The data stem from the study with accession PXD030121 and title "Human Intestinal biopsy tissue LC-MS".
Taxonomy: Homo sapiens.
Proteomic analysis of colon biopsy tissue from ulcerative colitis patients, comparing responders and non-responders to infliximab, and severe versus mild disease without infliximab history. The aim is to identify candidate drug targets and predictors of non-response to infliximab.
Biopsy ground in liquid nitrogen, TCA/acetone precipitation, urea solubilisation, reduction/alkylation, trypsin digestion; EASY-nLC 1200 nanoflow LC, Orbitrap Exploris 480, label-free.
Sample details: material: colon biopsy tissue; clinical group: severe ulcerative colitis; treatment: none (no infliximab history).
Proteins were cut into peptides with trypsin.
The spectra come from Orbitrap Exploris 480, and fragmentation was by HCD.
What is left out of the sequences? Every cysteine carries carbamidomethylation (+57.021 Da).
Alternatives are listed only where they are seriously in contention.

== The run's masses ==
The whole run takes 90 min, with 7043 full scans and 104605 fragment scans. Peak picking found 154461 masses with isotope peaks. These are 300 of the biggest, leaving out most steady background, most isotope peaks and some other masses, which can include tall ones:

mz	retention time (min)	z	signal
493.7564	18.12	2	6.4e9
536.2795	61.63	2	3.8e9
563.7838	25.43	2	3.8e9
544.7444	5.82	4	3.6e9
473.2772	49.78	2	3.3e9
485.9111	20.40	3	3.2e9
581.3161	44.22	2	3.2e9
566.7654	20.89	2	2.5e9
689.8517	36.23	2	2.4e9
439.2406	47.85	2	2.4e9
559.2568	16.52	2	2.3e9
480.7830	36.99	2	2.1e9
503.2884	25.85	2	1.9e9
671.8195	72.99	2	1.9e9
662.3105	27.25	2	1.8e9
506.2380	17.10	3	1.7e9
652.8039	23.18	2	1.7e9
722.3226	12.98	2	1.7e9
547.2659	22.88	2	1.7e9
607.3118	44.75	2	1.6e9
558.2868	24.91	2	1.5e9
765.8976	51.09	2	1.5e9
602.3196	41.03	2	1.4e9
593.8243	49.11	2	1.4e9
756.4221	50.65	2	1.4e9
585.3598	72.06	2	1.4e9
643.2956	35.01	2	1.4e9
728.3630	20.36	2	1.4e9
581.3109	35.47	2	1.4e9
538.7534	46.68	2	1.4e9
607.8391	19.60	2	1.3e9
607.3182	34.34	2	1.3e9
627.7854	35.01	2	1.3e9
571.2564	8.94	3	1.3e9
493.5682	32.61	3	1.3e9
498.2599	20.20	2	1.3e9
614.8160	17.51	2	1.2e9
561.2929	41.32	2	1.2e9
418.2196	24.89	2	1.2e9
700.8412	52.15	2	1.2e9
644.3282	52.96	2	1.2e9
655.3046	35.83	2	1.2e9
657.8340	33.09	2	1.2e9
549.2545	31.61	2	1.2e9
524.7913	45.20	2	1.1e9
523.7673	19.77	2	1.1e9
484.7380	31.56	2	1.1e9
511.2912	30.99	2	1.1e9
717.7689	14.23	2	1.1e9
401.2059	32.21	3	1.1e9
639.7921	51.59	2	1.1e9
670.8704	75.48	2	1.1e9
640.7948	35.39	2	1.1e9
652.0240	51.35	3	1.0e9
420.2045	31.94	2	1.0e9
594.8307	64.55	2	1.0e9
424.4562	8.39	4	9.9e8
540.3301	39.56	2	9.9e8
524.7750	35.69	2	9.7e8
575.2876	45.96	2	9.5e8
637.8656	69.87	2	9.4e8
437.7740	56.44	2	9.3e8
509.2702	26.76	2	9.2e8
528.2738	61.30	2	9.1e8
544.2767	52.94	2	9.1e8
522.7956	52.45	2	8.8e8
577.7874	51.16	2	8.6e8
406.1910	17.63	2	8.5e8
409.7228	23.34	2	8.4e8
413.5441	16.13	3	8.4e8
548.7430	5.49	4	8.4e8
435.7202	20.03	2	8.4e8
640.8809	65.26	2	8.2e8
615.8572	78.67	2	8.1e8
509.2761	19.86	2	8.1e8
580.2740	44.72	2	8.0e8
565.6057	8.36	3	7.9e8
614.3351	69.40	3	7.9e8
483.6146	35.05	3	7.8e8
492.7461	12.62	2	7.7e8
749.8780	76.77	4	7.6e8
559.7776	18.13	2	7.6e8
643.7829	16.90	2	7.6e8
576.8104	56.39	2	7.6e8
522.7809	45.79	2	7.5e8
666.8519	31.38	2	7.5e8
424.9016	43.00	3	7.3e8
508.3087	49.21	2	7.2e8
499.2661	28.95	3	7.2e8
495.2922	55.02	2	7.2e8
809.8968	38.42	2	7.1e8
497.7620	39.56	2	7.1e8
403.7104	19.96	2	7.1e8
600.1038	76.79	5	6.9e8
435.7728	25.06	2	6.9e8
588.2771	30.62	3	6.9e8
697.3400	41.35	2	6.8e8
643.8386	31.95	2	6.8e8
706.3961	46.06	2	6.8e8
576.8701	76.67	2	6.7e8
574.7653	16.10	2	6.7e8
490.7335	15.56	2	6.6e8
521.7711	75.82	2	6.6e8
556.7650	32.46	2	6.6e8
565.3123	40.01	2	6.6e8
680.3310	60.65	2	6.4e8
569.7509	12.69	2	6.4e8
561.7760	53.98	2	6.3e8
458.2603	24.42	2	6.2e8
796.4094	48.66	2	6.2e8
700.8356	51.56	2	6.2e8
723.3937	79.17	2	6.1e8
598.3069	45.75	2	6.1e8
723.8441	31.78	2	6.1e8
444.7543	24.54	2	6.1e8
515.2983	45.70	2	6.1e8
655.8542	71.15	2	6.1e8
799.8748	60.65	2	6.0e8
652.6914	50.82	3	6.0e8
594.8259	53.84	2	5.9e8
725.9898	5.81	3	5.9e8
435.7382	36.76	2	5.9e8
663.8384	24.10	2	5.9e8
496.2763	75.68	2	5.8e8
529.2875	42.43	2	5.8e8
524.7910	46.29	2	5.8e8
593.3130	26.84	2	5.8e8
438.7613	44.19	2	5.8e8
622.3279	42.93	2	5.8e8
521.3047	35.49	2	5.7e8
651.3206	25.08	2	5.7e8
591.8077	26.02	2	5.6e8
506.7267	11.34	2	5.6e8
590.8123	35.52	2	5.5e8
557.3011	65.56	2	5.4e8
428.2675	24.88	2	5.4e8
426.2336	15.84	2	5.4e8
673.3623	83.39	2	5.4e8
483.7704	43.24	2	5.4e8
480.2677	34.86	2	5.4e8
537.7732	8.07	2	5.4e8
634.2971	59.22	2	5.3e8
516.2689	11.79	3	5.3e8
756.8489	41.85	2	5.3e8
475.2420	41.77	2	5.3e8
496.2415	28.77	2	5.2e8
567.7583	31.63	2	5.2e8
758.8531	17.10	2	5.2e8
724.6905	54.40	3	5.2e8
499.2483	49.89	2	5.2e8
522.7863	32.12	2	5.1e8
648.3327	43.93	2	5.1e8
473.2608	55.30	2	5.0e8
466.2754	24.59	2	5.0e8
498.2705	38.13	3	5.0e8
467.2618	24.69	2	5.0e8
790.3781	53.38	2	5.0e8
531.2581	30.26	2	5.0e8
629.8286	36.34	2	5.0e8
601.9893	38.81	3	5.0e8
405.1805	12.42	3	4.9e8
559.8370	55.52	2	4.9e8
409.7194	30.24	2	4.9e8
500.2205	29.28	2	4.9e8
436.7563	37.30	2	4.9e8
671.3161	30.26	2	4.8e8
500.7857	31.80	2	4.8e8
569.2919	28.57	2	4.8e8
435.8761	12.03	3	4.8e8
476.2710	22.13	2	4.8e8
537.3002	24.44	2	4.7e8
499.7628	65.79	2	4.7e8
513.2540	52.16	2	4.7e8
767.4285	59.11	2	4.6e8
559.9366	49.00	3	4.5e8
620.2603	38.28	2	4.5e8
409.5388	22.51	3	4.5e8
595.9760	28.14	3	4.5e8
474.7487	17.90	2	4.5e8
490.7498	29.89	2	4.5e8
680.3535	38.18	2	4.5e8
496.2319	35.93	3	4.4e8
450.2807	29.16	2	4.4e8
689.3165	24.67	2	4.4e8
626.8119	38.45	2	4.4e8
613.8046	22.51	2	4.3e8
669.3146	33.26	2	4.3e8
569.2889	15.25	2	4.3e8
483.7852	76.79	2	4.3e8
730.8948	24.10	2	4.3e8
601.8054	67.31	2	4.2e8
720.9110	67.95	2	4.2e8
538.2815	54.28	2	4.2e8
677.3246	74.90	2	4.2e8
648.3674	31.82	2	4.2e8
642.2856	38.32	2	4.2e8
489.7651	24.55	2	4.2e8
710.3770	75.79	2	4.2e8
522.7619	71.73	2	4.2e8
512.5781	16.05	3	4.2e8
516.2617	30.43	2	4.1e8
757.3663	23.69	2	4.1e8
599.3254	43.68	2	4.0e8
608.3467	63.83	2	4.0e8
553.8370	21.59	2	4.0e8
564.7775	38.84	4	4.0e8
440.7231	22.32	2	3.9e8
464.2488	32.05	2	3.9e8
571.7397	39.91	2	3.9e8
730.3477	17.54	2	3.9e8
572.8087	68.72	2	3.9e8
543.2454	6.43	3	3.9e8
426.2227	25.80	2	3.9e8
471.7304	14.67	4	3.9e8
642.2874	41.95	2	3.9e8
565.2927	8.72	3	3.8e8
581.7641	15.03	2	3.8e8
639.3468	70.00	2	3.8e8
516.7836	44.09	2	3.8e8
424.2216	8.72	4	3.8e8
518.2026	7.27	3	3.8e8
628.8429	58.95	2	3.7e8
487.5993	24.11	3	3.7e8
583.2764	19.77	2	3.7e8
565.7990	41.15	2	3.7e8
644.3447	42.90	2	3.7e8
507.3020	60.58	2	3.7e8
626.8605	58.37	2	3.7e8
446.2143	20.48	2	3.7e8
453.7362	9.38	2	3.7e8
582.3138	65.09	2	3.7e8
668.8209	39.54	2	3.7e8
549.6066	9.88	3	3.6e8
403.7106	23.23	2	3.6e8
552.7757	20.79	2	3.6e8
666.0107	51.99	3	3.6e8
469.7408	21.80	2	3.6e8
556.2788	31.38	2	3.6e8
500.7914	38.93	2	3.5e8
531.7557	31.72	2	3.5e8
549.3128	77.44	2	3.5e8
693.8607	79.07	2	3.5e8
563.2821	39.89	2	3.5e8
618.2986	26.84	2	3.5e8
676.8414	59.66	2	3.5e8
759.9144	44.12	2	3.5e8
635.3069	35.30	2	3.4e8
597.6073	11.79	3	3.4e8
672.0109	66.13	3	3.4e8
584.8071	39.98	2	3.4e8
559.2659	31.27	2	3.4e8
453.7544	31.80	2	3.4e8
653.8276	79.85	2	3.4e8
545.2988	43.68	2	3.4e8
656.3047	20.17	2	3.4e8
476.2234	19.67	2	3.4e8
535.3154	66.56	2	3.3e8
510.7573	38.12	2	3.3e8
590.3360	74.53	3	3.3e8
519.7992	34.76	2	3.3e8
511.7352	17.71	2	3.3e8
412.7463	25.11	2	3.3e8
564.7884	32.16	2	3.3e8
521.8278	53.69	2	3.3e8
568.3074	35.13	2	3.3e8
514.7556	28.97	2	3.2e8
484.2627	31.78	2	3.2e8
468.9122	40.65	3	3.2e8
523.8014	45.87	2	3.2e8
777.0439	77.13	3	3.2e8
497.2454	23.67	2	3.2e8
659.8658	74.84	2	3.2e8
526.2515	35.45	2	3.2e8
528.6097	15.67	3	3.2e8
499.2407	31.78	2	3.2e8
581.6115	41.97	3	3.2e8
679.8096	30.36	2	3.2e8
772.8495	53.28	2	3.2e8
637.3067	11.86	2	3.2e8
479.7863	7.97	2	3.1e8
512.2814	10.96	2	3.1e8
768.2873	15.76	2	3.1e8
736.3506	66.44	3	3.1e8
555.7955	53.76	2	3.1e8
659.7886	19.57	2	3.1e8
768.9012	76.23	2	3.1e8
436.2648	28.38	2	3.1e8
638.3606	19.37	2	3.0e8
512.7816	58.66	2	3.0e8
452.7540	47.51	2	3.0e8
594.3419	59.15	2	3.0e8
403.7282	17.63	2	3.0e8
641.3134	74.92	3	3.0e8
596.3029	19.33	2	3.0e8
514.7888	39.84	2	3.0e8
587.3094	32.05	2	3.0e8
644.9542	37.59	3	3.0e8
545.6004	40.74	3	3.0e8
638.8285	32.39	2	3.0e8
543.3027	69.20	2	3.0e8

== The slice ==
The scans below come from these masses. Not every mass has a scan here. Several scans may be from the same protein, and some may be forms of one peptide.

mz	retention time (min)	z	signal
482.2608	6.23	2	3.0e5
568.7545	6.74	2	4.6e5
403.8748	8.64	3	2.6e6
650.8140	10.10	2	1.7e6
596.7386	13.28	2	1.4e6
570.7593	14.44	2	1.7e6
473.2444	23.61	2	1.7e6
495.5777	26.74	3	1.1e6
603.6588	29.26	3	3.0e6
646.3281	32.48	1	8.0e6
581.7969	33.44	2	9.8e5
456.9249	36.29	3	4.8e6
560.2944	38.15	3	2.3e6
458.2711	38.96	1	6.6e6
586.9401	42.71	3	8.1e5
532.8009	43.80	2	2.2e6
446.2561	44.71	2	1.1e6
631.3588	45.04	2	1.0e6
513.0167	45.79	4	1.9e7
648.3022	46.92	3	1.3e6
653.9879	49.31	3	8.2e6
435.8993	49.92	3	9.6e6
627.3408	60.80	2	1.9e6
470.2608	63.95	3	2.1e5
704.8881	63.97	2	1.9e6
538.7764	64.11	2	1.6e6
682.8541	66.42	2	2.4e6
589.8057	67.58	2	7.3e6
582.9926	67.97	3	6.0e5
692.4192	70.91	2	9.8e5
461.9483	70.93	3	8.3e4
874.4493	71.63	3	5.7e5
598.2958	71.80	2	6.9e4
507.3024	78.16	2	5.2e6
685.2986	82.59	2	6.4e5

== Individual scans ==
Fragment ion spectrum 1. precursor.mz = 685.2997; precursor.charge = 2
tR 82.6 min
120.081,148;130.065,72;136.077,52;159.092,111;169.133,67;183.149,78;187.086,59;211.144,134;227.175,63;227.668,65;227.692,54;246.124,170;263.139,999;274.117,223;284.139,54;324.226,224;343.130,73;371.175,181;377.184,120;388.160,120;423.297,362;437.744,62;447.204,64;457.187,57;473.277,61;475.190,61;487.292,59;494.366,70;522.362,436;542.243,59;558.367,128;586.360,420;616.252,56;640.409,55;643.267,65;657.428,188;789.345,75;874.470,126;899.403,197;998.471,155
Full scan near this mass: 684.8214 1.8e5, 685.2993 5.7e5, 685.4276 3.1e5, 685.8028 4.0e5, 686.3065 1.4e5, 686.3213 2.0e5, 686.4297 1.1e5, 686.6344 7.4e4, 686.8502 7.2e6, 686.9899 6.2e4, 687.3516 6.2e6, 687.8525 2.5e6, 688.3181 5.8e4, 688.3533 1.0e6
Interpreted peaks: 120.08 (Imm-F); 159.09 (Imm-W); 246.12 (a2); 263.14 (y2); 274.12 (b2); 377.18 (y3); 388.16 (b3); 457.19 (b4-H2O); 475.19 (b4); 643.27 (b5-H2O); 789.35 (b6)
Sequence: SWNSWQGFNPF [99%]

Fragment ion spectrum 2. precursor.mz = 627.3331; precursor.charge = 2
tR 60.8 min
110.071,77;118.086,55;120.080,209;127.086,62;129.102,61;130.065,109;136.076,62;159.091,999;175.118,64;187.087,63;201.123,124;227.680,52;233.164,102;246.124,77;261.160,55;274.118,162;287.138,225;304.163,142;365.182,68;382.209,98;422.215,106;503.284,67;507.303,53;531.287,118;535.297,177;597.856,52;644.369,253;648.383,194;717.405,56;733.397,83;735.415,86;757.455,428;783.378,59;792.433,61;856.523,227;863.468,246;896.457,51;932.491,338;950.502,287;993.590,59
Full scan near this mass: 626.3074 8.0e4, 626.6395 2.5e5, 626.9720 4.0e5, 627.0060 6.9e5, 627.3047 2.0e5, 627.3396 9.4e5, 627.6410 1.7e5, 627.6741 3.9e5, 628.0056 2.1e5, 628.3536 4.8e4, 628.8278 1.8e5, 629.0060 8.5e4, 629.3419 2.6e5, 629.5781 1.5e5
Interpreted peaks: 110.07 (Imm-H); 118.09 (y1); 159.09 (Imm-W); 201.12 (int(LS)); 246.12 (int(SW-CO)); 274.12 (int(SW)); 304.16 (y2); 422.22 (b4); 507.30 (a5); 535.30 (b5); 648.38 (b6); 717.41 (b7-H2O); 735.42 (b7); 792.43 (b8); 863.47 (b9); 932.49 (b10-H2O); 950.50 (b10)
Sequence: VAHNILSGASWV [99%]

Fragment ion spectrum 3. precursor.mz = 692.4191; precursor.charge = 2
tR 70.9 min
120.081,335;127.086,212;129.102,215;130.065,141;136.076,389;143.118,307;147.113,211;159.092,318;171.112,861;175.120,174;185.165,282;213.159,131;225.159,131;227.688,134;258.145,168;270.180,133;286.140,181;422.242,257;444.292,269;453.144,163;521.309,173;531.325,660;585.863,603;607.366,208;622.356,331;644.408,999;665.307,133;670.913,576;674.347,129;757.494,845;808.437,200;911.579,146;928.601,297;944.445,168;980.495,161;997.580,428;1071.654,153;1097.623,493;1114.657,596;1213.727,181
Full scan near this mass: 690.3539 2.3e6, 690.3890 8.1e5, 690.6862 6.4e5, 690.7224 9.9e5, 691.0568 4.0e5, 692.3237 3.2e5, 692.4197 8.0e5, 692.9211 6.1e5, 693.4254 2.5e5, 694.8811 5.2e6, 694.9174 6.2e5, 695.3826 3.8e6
Interpreted peaks: 143.12 (a2); 171.11 (b2); 175.12 (y1); 185.17 (int(VI-CO)); 213.16 (int(VI)); 258.15 (int(LSG)); 270.18 (b3); 286.14 (int(VGE)); 444.29 (y4); 531.33 (y5); 607.37 (y11^2+); 644.41 (y6); 757.49 (y7); 928.60 (y8); 1097.62 (y10-NH3); 1114.66 (y10); 1213.73 (y11)
Sequence: AVVGEK(carb)ILSGVIR [90%]

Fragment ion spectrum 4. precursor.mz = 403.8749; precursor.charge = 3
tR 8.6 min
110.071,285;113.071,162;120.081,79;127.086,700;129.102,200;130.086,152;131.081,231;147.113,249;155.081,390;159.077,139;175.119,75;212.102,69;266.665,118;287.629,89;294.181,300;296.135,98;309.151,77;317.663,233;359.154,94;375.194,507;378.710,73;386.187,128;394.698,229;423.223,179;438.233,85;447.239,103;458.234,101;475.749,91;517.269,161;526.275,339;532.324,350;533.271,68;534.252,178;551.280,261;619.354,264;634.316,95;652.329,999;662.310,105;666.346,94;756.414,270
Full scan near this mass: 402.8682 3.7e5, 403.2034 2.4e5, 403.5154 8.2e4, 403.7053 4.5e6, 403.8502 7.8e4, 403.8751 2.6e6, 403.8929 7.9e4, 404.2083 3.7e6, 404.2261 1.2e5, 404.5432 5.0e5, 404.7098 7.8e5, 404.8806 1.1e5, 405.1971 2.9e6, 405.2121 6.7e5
Interpreted peaks: 110.07 (Imm-H); 120.08 (Imm-F); 131.08 (a2); 159.08 (b2); 175.12 (y1); 266.67 (y4^2+); 296.14 (b6^2+); 378.71 (y6^2+); 438.23 (y7-H2O^2+); 447.24 (y7^2+); 475.75 (y8^2+); 517.27 (y9-H2O^2+); 526.28 (y9^2+); 532.32 (y4); 619.35 (y5); 756.41 (y6)
Sequence: GTTGHHSPLFR [99%]

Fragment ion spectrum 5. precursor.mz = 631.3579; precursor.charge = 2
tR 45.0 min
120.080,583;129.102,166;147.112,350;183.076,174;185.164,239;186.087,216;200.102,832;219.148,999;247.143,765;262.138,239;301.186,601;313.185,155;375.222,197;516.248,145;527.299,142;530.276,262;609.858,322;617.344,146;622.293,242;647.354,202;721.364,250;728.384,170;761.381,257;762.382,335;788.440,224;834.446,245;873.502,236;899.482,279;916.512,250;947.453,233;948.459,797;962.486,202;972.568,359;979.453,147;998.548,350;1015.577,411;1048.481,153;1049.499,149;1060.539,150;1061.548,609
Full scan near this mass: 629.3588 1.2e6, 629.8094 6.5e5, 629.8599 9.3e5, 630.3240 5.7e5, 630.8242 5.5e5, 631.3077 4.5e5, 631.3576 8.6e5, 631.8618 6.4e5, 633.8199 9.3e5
Interpreted peaks: 120.08 (Imm-F); 129.10 (y1-H2O); 147.11 (y1); 219.15 (a2); 247.14 (b2); 262.14 (y2); 375.22 (y3); 617.34 (y5); 788.44 (y6); 899.48 (y7-NH3); 916.51 (y7); 998.55 (y8-NH3); 1015.58 (y8)
Sequence: VFVQK(carb)EILDK [90%]

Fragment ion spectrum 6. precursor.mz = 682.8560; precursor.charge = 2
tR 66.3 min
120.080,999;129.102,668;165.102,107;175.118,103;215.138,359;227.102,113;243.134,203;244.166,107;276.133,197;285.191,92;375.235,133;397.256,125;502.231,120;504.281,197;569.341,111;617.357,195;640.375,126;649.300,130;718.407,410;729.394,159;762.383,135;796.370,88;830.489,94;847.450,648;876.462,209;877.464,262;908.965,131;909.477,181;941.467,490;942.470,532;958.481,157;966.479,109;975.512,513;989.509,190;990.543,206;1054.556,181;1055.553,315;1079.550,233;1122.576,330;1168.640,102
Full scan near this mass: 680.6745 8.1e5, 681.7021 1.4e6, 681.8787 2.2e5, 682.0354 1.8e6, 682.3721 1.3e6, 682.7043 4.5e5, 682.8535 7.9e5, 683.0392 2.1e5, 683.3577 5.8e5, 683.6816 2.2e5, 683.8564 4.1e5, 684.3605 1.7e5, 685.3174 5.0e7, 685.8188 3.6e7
Interpreted peaks: 120.08 (Imm-F); 175.12 (y1); 215.14 (a2); 243.13 (b2); 276.13 (int(FQ)); 375.24 (y3); 504.28 (y4); 617.36 (y5); 718.41 (y6); 847.45 (y7); 958.48 (y8-NH3); 975.51 (y8); 1122.58 (y9)
Sequence: ELFQETLESLR [99%]
Probably co-isolated: KVPEFQFLIGDEAATHLK (3+), giving 397.26 (y3); 569.34 (y5); 640.38 (y6); 729.39 (b6); 876.46 (b7); 941.47 (y9); 1054.56 (y10)

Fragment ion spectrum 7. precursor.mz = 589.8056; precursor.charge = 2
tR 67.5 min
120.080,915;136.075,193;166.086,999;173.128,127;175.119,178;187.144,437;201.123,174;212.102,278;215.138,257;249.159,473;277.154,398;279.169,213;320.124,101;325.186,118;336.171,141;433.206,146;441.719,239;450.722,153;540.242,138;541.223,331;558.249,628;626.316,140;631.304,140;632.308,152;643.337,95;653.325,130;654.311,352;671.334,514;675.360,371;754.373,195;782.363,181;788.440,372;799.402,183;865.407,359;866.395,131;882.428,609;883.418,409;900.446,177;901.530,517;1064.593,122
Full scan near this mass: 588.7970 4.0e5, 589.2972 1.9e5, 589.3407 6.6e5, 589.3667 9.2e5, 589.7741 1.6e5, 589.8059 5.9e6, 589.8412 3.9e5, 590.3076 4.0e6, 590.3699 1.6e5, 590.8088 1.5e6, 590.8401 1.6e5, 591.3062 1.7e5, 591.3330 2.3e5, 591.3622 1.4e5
Interpreted peaks: 120.08 (Imm-F); 166.09 (y1); 173.13 (a2); 187.14 (int(TI-CO)); 201.12 (b2); 215.14 (int(TI)); 279.17 (y2); 540.24 (b5-H2O); 541.22 (b5-NH3); 558.25 (b5); 643.34 (a6); 653.33 (b6-H2O); 654.31 (b6-NH3); 671.33 (b6); 782.36 (b7-NH3); 882.43 (b8-H2O); 883.42 (b8-NH3); 900.45 (b8)
Sequence: LSENNIQTIF [99%]

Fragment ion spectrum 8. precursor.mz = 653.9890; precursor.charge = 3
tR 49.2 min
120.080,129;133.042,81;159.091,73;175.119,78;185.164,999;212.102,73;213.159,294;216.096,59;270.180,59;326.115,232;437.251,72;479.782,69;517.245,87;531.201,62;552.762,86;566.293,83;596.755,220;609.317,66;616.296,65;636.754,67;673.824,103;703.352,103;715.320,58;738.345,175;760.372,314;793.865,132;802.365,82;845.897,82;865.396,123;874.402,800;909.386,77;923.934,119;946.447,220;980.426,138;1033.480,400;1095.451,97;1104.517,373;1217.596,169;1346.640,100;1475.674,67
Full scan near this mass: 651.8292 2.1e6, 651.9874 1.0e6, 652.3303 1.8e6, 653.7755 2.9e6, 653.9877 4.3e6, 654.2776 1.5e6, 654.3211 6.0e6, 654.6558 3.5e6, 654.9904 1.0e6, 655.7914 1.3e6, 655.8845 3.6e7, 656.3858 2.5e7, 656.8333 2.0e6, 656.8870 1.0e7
Interpreted peaks: 159.09 (Imm-W); 175.12 (y1); 185.16 (a2); 213.16 (b2); 216.10 (int(SQ)); 270.18 (b3); 437.25 (y3); 517.25 (y8^2+); 552.76 (y9^2+); 566.29 (y4); 616.30 (y16^3+); 673.82 (y11^2+); 703.35 (y5); 738.35 (y12^2+); 760.37 (y6); 793.87 (y13-NH3^2+); 802.37 (y13^2+); 845.90 (y14^2+); 865.40 (y15-H2O^2+); 874.40 (y15^2+); 923.93 (y16^2+); 946.45 (y7); 1033.48 (y8); 1104.52 (y9); 1217.60 (y10); 1346.64 (y11); 1475.67 (y12)
Sequence: LVGSQEELASWGHEYVR [99%]

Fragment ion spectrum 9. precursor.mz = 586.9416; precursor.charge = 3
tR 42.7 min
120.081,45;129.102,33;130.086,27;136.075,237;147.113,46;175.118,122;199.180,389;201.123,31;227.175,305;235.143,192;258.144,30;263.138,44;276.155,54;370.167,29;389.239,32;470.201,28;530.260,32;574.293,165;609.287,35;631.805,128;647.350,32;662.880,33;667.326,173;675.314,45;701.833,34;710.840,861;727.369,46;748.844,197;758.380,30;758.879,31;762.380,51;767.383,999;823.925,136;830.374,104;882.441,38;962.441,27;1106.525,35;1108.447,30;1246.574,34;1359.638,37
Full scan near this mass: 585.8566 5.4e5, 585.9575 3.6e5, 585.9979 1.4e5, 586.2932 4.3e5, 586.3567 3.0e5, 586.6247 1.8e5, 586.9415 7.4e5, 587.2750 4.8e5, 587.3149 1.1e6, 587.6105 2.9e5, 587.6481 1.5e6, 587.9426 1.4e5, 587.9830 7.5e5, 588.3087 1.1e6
Interpreted peaks: 120.08 (Imm-F); 129.10 (y1-H2O); 130.09 (y1-NH3); 136.08 (Imm-Y); 147.11 (y1); 235.14 (a2); 258.14 (y2-H2O); 263.14 (b2); 276.16 (y2); 389.24 (y3); 609.29 (y10-NH3^2+); 675.31 (y11^2+); 748.84 (y12^2+); 830.37 (y13^2+); 882.44 (y7); 1106.53 (y9)
Sequence: VYFDQSHCGYLLEK [99%]

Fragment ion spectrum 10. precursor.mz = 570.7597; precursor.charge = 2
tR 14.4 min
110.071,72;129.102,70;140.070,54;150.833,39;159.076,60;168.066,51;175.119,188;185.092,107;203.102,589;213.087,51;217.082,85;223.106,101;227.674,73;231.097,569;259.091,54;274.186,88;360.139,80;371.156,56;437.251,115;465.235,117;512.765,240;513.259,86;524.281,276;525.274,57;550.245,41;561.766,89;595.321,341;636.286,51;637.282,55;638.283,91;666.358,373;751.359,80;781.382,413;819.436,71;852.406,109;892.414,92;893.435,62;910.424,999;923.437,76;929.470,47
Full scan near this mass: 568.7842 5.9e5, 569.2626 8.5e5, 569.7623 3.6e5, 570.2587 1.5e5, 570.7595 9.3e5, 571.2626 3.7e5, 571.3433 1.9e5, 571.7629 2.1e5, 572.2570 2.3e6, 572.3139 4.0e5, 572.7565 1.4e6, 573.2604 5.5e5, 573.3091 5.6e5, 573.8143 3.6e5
Interpreted peaks: 159.08 (int(AS)); 175.12 (y1); 203.10 (a2); 213.09 (b2-H2O); 231.10 (b2); 259.09 (int(EE)); 274.19 (y2); 360.14 (b3); 437.25 (y3); 524.28 (y4); 595.32 (y5); 666.36 (y6); 781.38 (y7); 892.41 (y8-H2O); 910.42 (y8)
Sequence: TEEDAASYVR [99%]

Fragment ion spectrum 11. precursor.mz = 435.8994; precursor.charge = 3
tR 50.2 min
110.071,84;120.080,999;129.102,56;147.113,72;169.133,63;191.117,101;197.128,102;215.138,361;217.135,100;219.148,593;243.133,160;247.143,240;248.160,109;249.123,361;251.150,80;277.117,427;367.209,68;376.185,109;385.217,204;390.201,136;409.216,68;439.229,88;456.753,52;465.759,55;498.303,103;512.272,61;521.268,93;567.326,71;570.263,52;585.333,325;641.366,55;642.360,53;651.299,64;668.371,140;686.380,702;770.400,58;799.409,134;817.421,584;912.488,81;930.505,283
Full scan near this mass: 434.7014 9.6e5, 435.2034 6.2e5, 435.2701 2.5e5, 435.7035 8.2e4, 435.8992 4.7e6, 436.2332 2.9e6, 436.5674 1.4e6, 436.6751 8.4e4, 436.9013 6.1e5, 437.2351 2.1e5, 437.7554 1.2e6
Interpreted peaks: 110.07 (Imm-H); 120.08 (Imm-F); 129.10 (y1-H2O); 147.11 (y1); 215.14 (int(EL-CO)); 219.15 (a2); 243.13 (int(EL)); 247.14 (b2); 248.16 (y2); 249.12 (int(FE-CO)); 251.15 (int(LH)); 277.12 (int(FE)); 367.21 (y3-H2O); 376.19 (b3); 385.22 (y3); 390.20 (int(FEL)); 409.22 (y7^2+); 439.23 (int(TSLH)); 456.75 (y8-H2O^2+); 465.76 (y8^2+); 498.30 (y4); 521.27 (y9-H2O^2+); 567.33 (y5-H2O); 585.33 (y5); 668.37 (y6-H2O); 686.38 (y6); 799.41 (y7-H2O); 817.42 (y7); 912.49 (y8-H2O); 930.51 (y8)
Sequence: VFELMTSLHTK [99%]

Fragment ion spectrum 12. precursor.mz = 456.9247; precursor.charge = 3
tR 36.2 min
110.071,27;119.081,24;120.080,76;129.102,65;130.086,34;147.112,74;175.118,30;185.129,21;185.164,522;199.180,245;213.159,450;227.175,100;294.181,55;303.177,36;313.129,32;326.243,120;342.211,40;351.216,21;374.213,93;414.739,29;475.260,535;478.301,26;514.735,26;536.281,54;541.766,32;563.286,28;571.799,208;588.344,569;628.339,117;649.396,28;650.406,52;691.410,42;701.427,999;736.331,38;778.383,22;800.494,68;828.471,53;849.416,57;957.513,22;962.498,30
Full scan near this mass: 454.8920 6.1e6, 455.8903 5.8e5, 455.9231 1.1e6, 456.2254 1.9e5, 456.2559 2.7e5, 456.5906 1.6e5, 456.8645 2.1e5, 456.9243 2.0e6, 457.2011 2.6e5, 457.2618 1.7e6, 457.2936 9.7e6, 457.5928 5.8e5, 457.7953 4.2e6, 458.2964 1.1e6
Interpreted peaks: 110.07 (Imm-H); 120.08 (Imm-F); 129.10 (y1-H2O); 130.09 (y1-NH3); 147.11 (y1); 199.18 (a2); 227.18 (b2); 294.18 (y2); 414.74 (y7^2+); 478.30 (y4); 536.28 (y9^2+); 563.29 (y10-NH3^2+); 571.80 (y10^2+); 628.34 (y11^2+); 691.41 (y6); 828.47 (y7); 957.51 (y8); 962.50 (b9)
Sequence: ILANEHNVALFK [99%]

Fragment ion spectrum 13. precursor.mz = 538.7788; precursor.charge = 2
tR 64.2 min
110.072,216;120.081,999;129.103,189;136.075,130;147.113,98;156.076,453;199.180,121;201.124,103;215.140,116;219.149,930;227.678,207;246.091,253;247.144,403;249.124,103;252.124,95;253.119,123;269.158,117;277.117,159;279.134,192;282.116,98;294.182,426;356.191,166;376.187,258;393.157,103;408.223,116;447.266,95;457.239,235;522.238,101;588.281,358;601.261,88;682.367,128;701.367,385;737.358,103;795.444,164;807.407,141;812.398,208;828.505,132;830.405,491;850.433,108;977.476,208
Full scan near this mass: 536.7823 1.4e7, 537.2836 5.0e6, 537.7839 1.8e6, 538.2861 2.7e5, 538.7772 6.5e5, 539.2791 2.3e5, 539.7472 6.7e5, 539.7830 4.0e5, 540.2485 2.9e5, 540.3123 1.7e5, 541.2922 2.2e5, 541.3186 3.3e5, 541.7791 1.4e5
Compared with scan 11, this peptide measures about 229.13 Da lighter. The peaks in common include scan 11's b2 and b3. Shifted by that mass: scan 11's y5 to 356.19 (y3 here), y6 to 457.24 (y4 here), y7 to 588.28 (y5 here), y8 to 701.37 (y6 here).
Interpreted peaks: 110.07 (Imm-H); 120.08 (Imm-F); 156.08 (y1); 201.12 (int(SL)); 219.15 (a2); 247.14 (b2); 249.12 (int(FE-CO)); 269.16 (y2); 277.12 (int(FE)); 356.19 (y3); 376.19 (b3); 457.24 (y4); 588.28 (y5); 701.37 (y6); 812.40 (y7-H2O); 830.41 (y7); 977.48 (y8)
Sequence: VFELMTSLH [90%]

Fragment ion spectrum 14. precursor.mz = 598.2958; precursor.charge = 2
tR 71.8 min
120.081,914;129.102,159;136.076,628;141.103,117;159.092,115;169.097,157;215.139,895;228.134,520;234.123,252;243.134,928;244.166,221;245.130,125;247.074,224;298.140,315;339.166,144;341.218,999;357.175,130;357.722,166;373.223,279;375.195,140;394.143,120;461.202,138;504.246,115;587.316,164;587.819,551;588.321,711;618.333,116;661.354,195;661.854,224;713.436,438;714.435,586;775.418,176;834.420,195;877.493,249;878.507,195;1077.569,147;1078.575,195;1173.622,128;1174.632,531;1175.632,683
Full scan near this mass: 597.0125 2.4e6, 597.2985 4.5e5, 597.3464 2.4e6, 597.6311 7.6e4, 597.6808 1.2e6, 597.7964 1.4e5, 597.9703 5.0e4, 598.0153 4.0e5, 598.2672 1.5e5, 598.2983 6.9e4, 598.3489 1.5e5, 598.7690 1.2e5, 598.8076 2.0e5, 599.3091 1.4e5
Interpreted peaks: none made
Sequence: no confident match

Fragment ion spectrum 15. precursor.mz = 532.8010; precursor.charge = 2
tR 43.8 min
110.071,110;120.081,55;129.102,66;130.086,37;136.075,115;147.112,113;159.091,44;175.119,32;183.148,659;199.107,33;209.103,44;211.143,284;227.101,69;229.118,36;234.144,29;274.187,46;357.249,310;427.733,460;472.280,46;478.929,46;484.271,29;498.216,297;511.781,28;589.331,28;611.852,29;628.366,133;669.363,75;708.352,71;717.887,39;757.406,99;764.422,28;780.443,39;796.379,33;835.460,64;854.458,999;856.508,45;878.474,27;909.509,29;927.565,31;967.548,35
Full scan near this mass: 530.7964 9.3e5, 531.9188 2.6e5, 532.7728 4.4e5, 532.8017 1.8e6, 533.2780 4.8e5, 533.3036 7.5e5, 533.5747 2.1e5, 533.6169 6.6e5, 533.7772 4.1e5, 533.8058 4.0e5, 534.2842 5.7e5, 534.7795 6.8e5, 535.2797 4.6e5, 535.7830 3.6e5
Interpreted peaks: 129.10 (y1-H2O); 130.09 (y1-NH3); 147.11 (y1); 183.15 (a2); 199.11 (int(PE-CO)); 211.14 (b2); 227.10 (int(PE)); 357.25 (y3); 427.73 (y8^2+); 472.28 (y4); 484.27 (y9^2+); 498.22 (int(PEGVD)); 628.37 (y6); 708.35 (b7); 757.41 (y7); 854.46 (y8); 967.55 (y9)
Sequence: PLPEGVDPLK [99%]

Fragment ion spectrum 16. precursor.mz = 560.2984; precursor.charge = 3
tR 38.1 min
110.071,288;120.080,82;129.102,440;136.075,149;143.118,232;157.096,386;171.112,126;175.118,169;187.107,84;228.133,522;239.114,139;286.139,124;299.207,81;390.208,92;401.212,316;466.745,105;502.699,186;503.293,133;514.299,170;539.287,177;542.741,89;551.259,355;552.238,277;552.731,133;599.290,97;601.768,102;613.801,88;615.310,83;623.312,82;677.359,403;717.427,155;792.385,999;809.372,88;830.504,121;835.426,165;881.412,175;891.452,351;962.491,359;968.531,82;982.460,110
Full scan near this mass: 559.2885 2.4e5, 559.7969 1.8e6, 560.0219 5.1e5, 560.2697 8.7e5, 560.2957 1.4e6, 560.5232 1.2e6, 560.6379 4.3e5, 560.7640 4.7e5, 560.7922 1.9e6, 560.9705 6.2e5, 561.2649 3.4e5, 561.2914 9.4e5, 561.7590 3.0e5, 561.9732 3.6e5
Interpreted peaks: none made
Sequence: no peptide assigned
Several fragments fit a peptide of similar m/z: GVAVDYLPER (2+), giving 157.10 (b2); 175.12 (y1); 228.13 (b3); 401.21 (y3); 514.30 (y4); 677.36 (y5); 792.39 (y6); 891.45 (y7); 962.49 (y8)

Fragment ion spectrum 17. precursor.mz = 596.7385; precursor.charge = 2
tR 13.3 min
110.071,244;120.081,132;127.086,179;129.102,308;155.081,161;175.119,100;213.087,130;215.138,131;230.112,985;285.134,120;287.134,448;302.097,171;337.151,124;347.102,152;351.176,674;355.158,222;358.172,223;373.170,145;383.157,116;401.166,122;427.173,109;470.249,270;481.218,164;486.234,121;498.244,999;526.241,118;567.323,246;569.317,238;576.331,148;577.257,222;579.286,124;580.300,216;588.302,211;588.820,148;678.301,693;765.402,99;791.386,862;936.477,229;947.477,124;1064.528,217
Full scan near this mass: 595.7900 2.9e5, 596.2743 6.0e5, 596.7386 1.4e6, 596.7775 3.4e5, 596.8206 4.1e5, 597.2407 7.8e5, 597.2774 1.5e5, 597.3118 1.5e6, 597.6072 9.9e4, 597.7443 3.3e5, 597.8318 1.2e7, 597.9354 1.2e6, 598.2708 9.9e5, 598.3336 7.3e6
Interpreted peaks: 213.09 (y2-NH3); 230.11 (y2); 287.13 (y3); 358.17 (y4); 486.23 (y5)
Sequence: SCGECIQAGPN [85%]

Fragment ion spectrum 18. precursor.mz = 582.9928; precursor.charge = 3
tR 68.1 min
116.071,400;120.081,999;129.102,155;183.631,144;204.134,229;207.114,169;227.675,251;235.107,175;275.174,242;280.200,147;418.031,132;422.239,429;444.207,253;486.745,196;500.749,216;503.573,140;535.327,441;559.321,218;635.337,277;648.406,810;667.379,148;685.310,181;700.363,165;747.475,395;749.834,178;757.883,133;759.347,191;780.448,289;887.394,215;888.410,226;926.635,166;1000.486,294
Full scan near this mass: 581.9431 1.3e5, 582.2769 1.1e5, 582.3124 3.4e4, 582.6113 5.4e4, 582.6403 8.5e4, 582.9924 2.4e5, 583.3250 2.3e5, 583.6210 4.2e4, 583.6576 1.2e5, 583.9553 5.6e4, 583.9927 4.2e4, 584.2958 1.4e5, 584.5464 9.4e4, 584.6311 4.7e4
Interpreted peaks: 120.08 (Imm-F); 129.10 (y1-H2O); 204.13 (y2); 275.17 (y3); 422.24 (y4); 444.21 (b7^2+); 500.75 (b8^2+); 535.33 (y5); 648.41 (y6); 747.48 (y7); 759.35 (b6); 887.39 (b7); 1000.49 (b8)
Sequence: FK(carb)SHTDQLVLIFAGK [85%]

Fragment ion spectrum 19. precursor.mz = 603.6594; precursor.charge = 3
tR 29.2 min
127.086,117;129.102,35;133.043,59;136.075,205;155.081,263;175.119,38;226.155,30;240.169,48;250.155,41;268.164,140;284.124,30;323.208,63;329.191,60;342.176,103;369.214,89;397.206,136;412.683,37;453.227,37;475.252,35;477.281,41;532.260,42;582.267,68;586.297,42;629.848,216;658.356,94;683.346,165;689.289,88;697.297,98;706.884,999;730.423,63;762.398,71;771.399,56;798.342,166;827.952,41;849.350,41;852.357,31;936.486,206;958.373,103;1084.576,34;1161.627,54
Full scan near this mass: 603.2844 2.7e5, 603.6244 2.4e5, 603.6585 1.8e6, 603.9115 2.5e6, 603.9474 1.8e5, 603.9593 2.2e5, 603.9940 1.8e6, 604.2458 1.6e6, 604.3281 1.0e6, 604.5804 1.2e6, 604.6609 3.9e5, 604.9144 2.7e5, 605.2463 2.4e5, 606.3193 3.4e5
Interpreted peaks: 127.09 (a2); 155.08 (b2); 175.12 (y1); 226.16 (int(PK)); 240.17 (a3); 250.16 (b3-H2O); 268.16 (b3); 284.12 (int(EPG)); 323.21 (int(PPK)); 329.19 (y3); 342.18 (y6^2+); 369.21 (a4); 397.21 (b4); 477.28 (int(PGPPK)); 586.30 (y5); 629.85 (y12^2+); 658.36 (y13^2+); 683.35 (y6); 706.88 (y14^2+); 762.40 (y15-H2O^2+); 771.40 (y15^2+); 827.95 (y16^2+); 936.49 (y9); 1161.63 (y11)
Sequence: GPLEPGPPKPGVPQEPGR [99%]
Probably co-isolated: VDKDCAYCTDEMFR (3+), giving 453.23 (y3); 582.27 (y4); 689.29 (b6); 697.30 (y5); 798.34 (y6); 852.36 (b7); 958.37 (y7)

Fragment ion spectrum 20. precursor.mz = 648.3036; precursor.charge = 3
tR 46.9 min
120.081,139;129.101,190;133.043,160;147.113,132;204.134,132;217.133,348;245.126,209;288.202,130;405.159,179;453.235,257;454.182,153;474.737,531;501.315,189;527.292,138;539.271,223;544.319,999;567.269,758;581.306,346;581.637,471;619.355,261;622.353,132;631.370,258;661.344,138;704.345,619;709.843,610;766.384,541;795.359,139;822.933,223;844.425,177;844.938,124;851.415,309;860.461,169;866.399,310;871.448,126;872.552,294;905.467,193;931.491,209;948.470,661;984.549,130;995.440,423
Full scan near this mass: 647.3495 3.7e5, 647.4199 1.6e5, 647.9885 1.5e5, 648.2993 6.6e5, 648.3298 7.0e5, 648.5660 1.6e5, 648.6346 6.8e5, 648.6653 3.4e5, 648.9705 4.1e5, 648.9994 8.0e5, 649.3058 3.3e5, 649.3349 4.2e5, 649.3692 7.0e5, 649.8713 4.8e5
Interpreted peaks: 120.08 (Imm-F); 129.10 (a2); 133.04 (Imm-C(cam)); 217.13 (int(PF-CO)); 245.13 (int(PF)); 405.16 (int(PFC)); 454.18 (b4); 474.74 (y7^2+); 527.29 (y4-NH3); 539.27 (a5); 544.32 (y4); 567.27 (b5); 704.35 (y5); 795.36 (b7); 851.42 (y6); 866.40 (b8); 948.47 (y7); 995.44 (b9)
Sequence: GVCHIPMAEPFCPK(carb)TR [90%]

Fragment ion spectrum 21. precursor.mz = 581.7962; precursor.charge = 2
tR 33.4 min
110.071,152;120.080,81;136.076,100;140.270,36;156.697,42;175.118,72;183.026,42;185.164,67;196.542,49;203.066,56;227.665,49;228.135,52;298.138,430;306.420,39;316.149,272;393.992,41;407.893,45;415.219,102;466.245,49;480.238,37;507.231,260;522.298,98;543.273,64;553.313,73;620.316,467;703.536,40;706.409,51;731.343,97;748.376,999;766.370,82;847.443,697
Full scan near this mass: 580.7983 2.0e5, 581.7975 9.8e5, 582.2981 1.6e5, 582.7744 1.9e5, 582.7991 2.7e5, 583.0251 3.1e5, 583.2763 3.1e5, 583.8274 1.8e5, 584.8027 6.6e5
Interpreted peaks: 175.12 (y1); 203.07 (b2); 228.14 (int(VQ)); 298.14 (b3-H2O); 316.15 (b3); 415.22 (b4); 507.23 (y4); 543.27 (b5); 620.32 (y5); 731.34 (y6-NH3); 748.38 (y6); 847.44 (y7)
Sequence: DSIVQLCTAR [99%]

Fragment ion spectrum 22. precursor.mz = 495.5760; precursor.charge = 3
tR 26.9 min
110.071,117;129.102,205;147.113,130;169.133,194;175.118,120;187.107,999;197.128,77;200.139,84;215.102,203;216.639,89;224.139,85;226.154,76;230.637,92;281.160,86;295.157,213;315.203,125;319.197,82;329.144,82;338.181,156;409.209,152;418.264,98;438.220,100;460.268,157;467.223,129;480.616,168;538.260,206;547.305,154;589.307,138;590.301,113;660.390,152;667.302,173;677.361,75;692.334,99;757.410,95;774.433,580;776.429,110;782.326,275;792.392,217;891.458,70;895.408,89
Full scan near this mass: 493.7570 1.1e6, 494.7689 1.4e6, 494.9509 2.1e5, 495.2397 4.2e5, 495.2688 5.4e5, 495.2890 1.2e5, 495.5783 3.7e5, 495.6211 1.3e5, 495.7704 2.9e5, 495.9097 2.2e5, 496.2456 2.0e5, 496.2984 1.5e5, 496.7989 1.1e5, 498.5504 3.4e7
Interpreted peaks: 110.07 (Imm-H); 175.12 (y1); 197.13 (a2); 338.18 (y2); 467.22 (y3); 538.26 (y4); 667.30 (y5); 782.33 (y6); 895.41 (y7)
Sequence: (pyro)-QLVHELDEAEYR [90%]

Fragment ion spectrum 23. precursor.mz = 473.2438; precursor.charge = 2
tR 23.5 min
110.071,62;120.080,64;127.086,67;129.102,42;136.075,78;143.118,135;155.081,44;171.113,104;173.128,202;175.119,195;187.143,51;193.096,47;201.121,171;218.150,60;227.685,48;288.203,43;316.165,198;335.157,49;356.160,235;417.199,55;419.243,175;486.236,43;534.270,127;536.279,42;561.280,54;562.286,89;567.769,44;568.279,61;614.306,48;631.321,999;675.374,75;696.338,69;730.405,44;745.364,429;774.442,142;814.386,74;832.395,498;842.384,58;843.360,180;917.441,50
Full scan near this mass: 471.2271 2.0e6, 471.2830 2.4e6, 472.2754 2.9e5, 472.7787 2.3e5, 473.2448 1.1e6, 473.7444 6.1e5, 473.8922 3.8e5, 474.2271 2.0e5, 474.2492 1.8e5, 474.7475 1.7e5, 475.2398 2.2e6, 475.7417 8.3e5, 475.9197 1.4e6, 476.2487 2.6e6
Interpreted peaks: 173.13 (a2); 175.12 (y1); 201.12 (b2); 316.17 (y5^2+); 419.24 (y3); 534.27 (y4); 631.32 (y5); 745.36 (y6); 814.39 (y7-H2O); 832.40 (y7)
Sequence: LSNPDLMR [99%]

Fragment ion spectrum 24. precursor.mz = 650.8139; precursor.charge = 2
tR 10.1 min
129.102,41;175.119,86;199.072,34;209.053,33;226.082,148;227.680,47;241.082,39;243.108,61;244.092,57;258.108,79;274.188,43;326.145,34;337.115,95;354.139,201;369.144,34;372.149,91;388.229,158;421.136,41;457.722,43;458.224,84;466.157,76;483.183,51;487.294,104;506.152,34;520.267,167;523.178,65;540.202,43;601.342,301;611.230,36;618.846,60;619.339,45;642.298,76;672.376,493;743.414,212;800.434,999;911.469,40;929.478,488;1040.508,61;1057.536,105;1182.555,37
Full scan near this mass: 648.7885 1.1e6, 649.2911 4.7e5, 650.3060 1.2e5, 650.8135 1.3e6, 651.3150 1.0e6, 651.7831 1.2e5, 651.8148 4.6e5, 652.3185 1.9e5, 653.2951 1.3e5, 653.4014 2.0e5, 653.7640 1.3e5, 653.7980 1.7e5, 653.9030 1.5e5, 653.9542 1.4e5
Interpreted peaks: 175.12 (y1); 226.08 (b2-H2O); 243.11 (int(NQ)); 244.09 (b2); 258.11 (int(QE)); 274.19 (y2); 354.14 (b3-H2O); 372.15 (b3); 388.23 (y3); 483.18 (b4-H2O); 487.29 (y4); 520.27 (y10-H2O^2+); 540.20 (b5-H2O); 601.34 (y5); 642.30 (p-NH3^2+); 672.38 (y6); 743.41 (y7); 800.43 (y8); 911.47 (y9-H2O); 929.48 (y9); 1040.51 (y10-NH3); 1057.54 (y10)
Sequence: ENQEGAANVNVR [99%]

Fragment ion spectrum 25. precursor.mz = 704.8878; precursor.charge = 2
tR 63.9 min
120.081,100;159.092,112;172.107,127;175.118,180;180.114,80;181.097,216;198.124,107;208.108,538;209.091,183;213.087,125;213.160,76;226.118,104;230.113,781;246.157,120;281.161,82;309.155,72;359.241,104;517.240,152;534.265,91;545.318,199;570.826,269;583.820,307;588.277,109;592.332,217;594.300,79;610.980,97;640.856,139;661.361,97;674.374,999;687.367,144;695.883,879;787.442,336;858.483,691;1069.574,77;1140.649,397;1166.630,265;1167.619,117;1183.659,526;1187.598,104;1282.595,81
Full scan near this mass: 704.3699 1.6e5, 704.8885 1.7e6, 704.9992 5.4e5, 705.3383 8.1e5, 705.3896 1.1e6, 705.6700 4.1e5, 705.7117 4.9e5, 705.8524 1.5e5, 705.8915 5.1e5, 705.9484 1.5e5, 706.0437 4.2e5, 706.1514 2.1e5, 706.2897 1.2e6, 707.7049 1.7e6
Interpreted peaks: 159.09 (Imm-W); 175.12 (y1); 198.12 (a2); 208.11 (b2-H2O); 209.09 (b2-NH3); 226.12 (b2); 246.16 (y2); 359.24 (y3); 534.27 (b5-NH3); 545.32 (y4); 583.82 (y10-NH3^2+); 592.33 (y10^2+); 640.86 (y11^2+); 674.37 (y5); 695.88 (p-H2O^2+); 787.44 (y6); 858.48 (y7); 1069.57 (y9-NH3); 1166.63 (y10-NH3); 1183.66 (y10)
Sequence: QPPGK(carb)ALEWLAR [85%]

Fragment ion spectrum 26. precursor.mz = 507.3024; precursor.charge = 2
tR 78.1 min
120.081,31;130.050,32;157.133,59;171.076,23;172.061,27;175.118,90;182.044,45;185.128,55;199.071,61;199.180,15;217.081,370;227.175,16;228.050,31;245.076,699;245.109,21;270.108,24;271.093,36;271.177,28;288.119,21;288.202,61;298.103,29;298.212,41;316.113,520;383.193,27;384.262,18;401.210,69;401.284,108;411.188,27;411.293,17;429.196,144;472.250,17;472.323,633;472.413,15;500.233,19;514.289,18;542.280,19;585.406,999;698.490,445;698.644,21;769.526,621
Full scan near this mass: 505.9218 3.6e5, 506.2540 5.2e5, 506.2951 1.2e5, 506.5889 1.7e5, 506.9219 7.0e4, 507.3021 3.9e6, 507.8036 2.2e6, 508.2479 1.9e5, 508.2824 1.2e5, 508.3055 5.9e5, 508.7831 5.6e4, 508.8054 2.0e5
Interpreted peaks: 175.12 (y1); 271.18 (y2-NH3); 288.20 (y2); 298.10 (int(GEE-H2O)); 298.21 (int(ILA)); 316.11 (int(GEE)); 411.19 (b4-H2O); 411.29 (int(ILAL)); 429.20 (b4); 472.32 (y4); 542.28 (b5); 585.41 (y5)
Sequence: LGEEILALR [45%]

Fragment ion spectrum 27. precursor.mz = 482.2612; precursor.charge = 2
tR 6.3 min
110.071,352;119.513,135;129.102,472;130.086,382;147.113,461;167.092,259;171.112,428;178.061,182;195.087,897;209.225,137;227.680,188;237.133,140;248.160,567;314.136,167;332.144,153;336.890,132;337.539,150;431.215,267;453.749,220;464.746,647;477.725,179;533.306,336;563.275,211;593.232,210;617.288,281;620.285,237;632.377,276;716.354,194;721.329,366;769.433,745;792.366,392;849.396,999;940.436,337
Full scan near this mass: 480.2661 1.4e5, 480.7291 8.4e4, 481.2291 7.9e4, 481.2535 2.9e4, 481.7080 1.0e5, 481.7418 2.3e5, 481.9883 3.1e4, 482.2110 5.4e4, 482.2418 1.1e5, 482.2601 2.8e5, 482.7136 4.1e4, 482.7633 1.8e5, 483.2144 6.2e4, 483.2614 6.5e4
Interpreted peaks: 110.07 (Imm-H); 129.10 (y1-H2O); 130.09 (y1-NH3); 147.11 (y1); 167.09 (a2); 195.09 (b2); 237.13 (int(HV)); 248.16 (y2); 314.14 (b3-H2O); 332.14 (b3); 431.22 (b4); 453.75 (y7^2+); 533.31 (y4); 617.29 (b5); 632.38 (y5); 716.35 (b6); 769.43 (y6)
Sequence: GHHVWVTK [99%]

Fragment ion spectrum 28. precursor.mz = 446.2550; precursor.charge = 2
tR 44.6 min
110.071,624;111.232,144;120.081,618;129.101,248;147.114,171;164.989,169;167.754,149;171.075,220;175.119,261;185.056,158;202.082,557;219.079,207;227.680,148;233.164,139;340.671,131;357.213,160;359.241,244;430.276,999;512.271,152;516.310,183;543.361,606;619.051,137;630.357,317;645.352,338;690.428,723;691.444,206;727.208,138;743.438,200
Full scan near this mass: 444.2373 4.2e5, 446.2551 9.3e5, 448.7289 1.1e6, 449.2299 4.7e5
Interpreted peaks: 120.08 (Imm-F); 175.12 (y1); 185.06 (b2-NH3); 202.08 (b2); 359.24 (y3); 430.28 (y4); 543.36 (y5); 690.43 (y6)
Sequence: SNFLALAR [99%]

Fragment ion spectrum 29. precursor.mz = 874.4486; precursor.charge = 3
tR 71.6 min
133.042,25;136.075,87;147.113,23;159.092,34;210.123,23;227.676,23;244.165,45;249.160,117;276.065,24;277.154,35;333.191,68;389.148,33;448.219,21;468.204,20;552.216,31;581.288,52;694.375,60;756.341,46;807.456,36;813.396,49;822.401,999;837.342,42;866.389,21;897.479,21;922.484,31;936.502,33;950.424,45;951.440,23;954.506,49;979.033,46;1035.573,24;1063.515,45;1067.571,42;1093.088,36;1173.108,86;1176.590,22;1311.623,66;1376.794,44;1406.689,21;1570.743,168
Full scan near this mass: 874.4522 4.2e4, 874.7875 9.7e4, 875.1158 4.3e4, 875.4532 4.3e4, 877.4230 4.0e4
Interpreted peaks: 133.04 (Imm-C(cam)); 136.08 (Imm-Y); 147.11 (y1); 244.17 (y2); 249.16 (a2); 277.15 (b2); 389.15 (int(LCD)); 552.22 (b4); 897.48 (y8); 922.48 (y17^2+); 936.50 (y9-H2O); 954.51 (y9); 979.03 (y18^2+); 1035.57 (y19^2+); 1067.57 (y10); 1093.09 (y20^2+); 1173.11 (y21^2+); 1376.79 (y13)
Sequence: YLCDLIESNHPIVLGPNNTNLPK [99%]

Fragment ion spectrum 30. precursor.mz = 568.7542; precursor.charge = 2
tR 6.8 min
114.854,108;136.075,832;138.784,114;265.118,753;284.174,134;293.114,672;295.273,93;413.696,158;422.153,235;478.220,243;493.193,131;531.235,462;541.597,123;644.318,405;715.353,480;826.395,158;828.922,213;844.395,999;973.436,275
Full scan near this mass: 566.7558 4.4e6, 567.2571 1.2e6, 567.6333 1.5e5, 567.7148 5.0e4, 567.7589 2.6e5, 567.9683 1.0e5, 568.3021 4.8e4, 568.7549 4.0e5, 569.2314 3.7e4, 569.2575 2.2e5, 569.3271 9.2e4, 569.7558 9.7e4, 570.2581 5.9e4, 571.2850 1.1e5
Interpreted peaks: 136.08 (Imm-Y); 265.12 (a2); 284.17 (y2); 293.11 (b2); 413.70 (y7-H2O^2+); 422.15 (b3); 478.22 (y8-H2O^2+); 493.19 (b4); 531.24 (y4); 644.32 (y5); 715.35 (y6); 826.40 (y7-H2O); 844.40 (y7); 973.44 (y8)
Sequence: YEEAISCHK [99%]

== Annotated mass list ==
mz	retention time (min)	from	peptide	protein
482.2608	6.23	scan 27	GHHVWVTK	MRPL46
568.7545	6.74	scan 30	YEEAISCHK	NRBF2
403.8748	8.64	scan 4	GTTGHHSPLFR	CHI3L1
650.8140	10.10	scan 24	ENQEGAANVNVR	SPART
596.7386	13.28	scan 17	SCGECIQAGPN	ITGB1
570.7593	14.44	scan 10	TEEDAASYVR	PRKAR1A
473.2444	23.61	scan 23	LSNPDLMR	UBQLN1 (or a close relative)
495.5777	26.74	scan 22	(pyro)-QLVHELDEAEYR	PSME1
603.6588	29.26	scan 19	GPLEPGPPKPGVPQEPGR	RBCK1
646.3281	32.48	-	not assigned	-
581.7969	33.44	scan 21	DSIVQLCTAR	PRKAR1A
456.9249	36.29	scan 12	ILANEHNVALFK	IPO5
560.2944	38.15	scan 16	not assigned	-
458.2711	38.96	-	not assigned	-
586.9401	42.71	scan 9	VYFDQSHCGYLLEK	CCAR1
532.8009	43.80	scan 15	PLPEGVDPLK	SVIL
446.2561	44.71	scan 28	SNFLALAR	PSMD2
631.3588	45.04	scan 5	VFVQK(carb)EILDK	ALDH9A1
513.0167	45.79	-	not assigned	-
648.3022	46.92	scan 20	GVCHIPMAEPFCPK(carb)TR	MTAP
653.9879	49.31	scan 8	LVGSQEELASWGHEYVR	PSMD2
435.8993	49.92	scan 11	VFELMTSLHTK	PSME1
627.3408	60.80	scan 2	VAHNILSGASWV	SPART
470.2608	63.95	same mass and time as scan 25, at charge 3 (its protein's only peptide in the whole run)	QPPGK(carb)ALEWLAR	IGHV2-70D (rests on one peptide)
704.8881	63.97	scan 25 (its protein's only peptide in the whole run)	QPPGK(carb)ALEWLAR	IGHV2-70D (rests on one peptide)
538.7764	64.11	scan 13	VFELMTSLH	PSME1
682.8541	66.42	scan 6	ELFQETLESLR	MYH14
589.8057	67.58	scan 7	LSENNIQTIF	ITGB1
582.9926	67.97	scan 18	FK(carb)SHTDQLVLIFAGK	UBQLN1
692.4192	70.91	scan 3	AVVGEK(carb)ILSGVIR	STXBP2
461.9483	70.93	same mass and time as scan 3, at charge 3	AVVGEK(carb)ILSGVIR	STXBP2
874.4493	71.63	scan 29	YLCDLIESNHPIVLGPNNTNLPK	IPO5
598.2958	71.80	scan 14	not assigned	-
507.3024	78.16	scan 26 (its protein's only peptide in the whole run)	LGEEILALR (only a guess)	KASH5, if the peptide is right (rests on one peptide)
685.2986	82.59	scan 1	SWNSWQGFNPF	DNAJC3

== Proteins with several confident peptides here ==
- Scans 2 and 24: 2 peptides of Spartin (SPART, Q8N0X7). These scans cover residues 423-434 and 637-648 of its 666 residues.
- Scans 7 and 17: 2 peptides of Integrin beta-1 (ITGB1, P05556). These scans cover residues 34-44 and 326-335 of its 798 residues.
- Scans 8 and 28: 2 peptides of 26S proteasome non-ATPase regulatory subunit 2 (PSMD2, Q13200). These scans cover residues 144-160 and 328-335 of its 908 residues.
- Scans 10 and 21: 2 peptides of cAMP-dependent protein kinase type I-alpha regulatory subunit (PRKAR1A, P10644). These scans cover residues 33-42 and 106-115 of its 381 residues.
- Scans 11, 13 and 22: 3 peptides of Proteasome activator complex subunit 1 (PSME1, Q06323). These scans cover residues 156-166 and 199-210 of its 249 residues.
- Scans 12 and 29: 2 peptides of Importin-5 (IPO5, O00410). These scans cover residues 201-212 and 1015-1037 of its 1097 residues.
- Scans 18 and 23: 2 peptides of Ubiquilin-1 (UBQLN1, Q9UMX0). These scans cover residues 69-83 and 199-206 of its 589 residues. 1 of the peptides could also come from a close relative.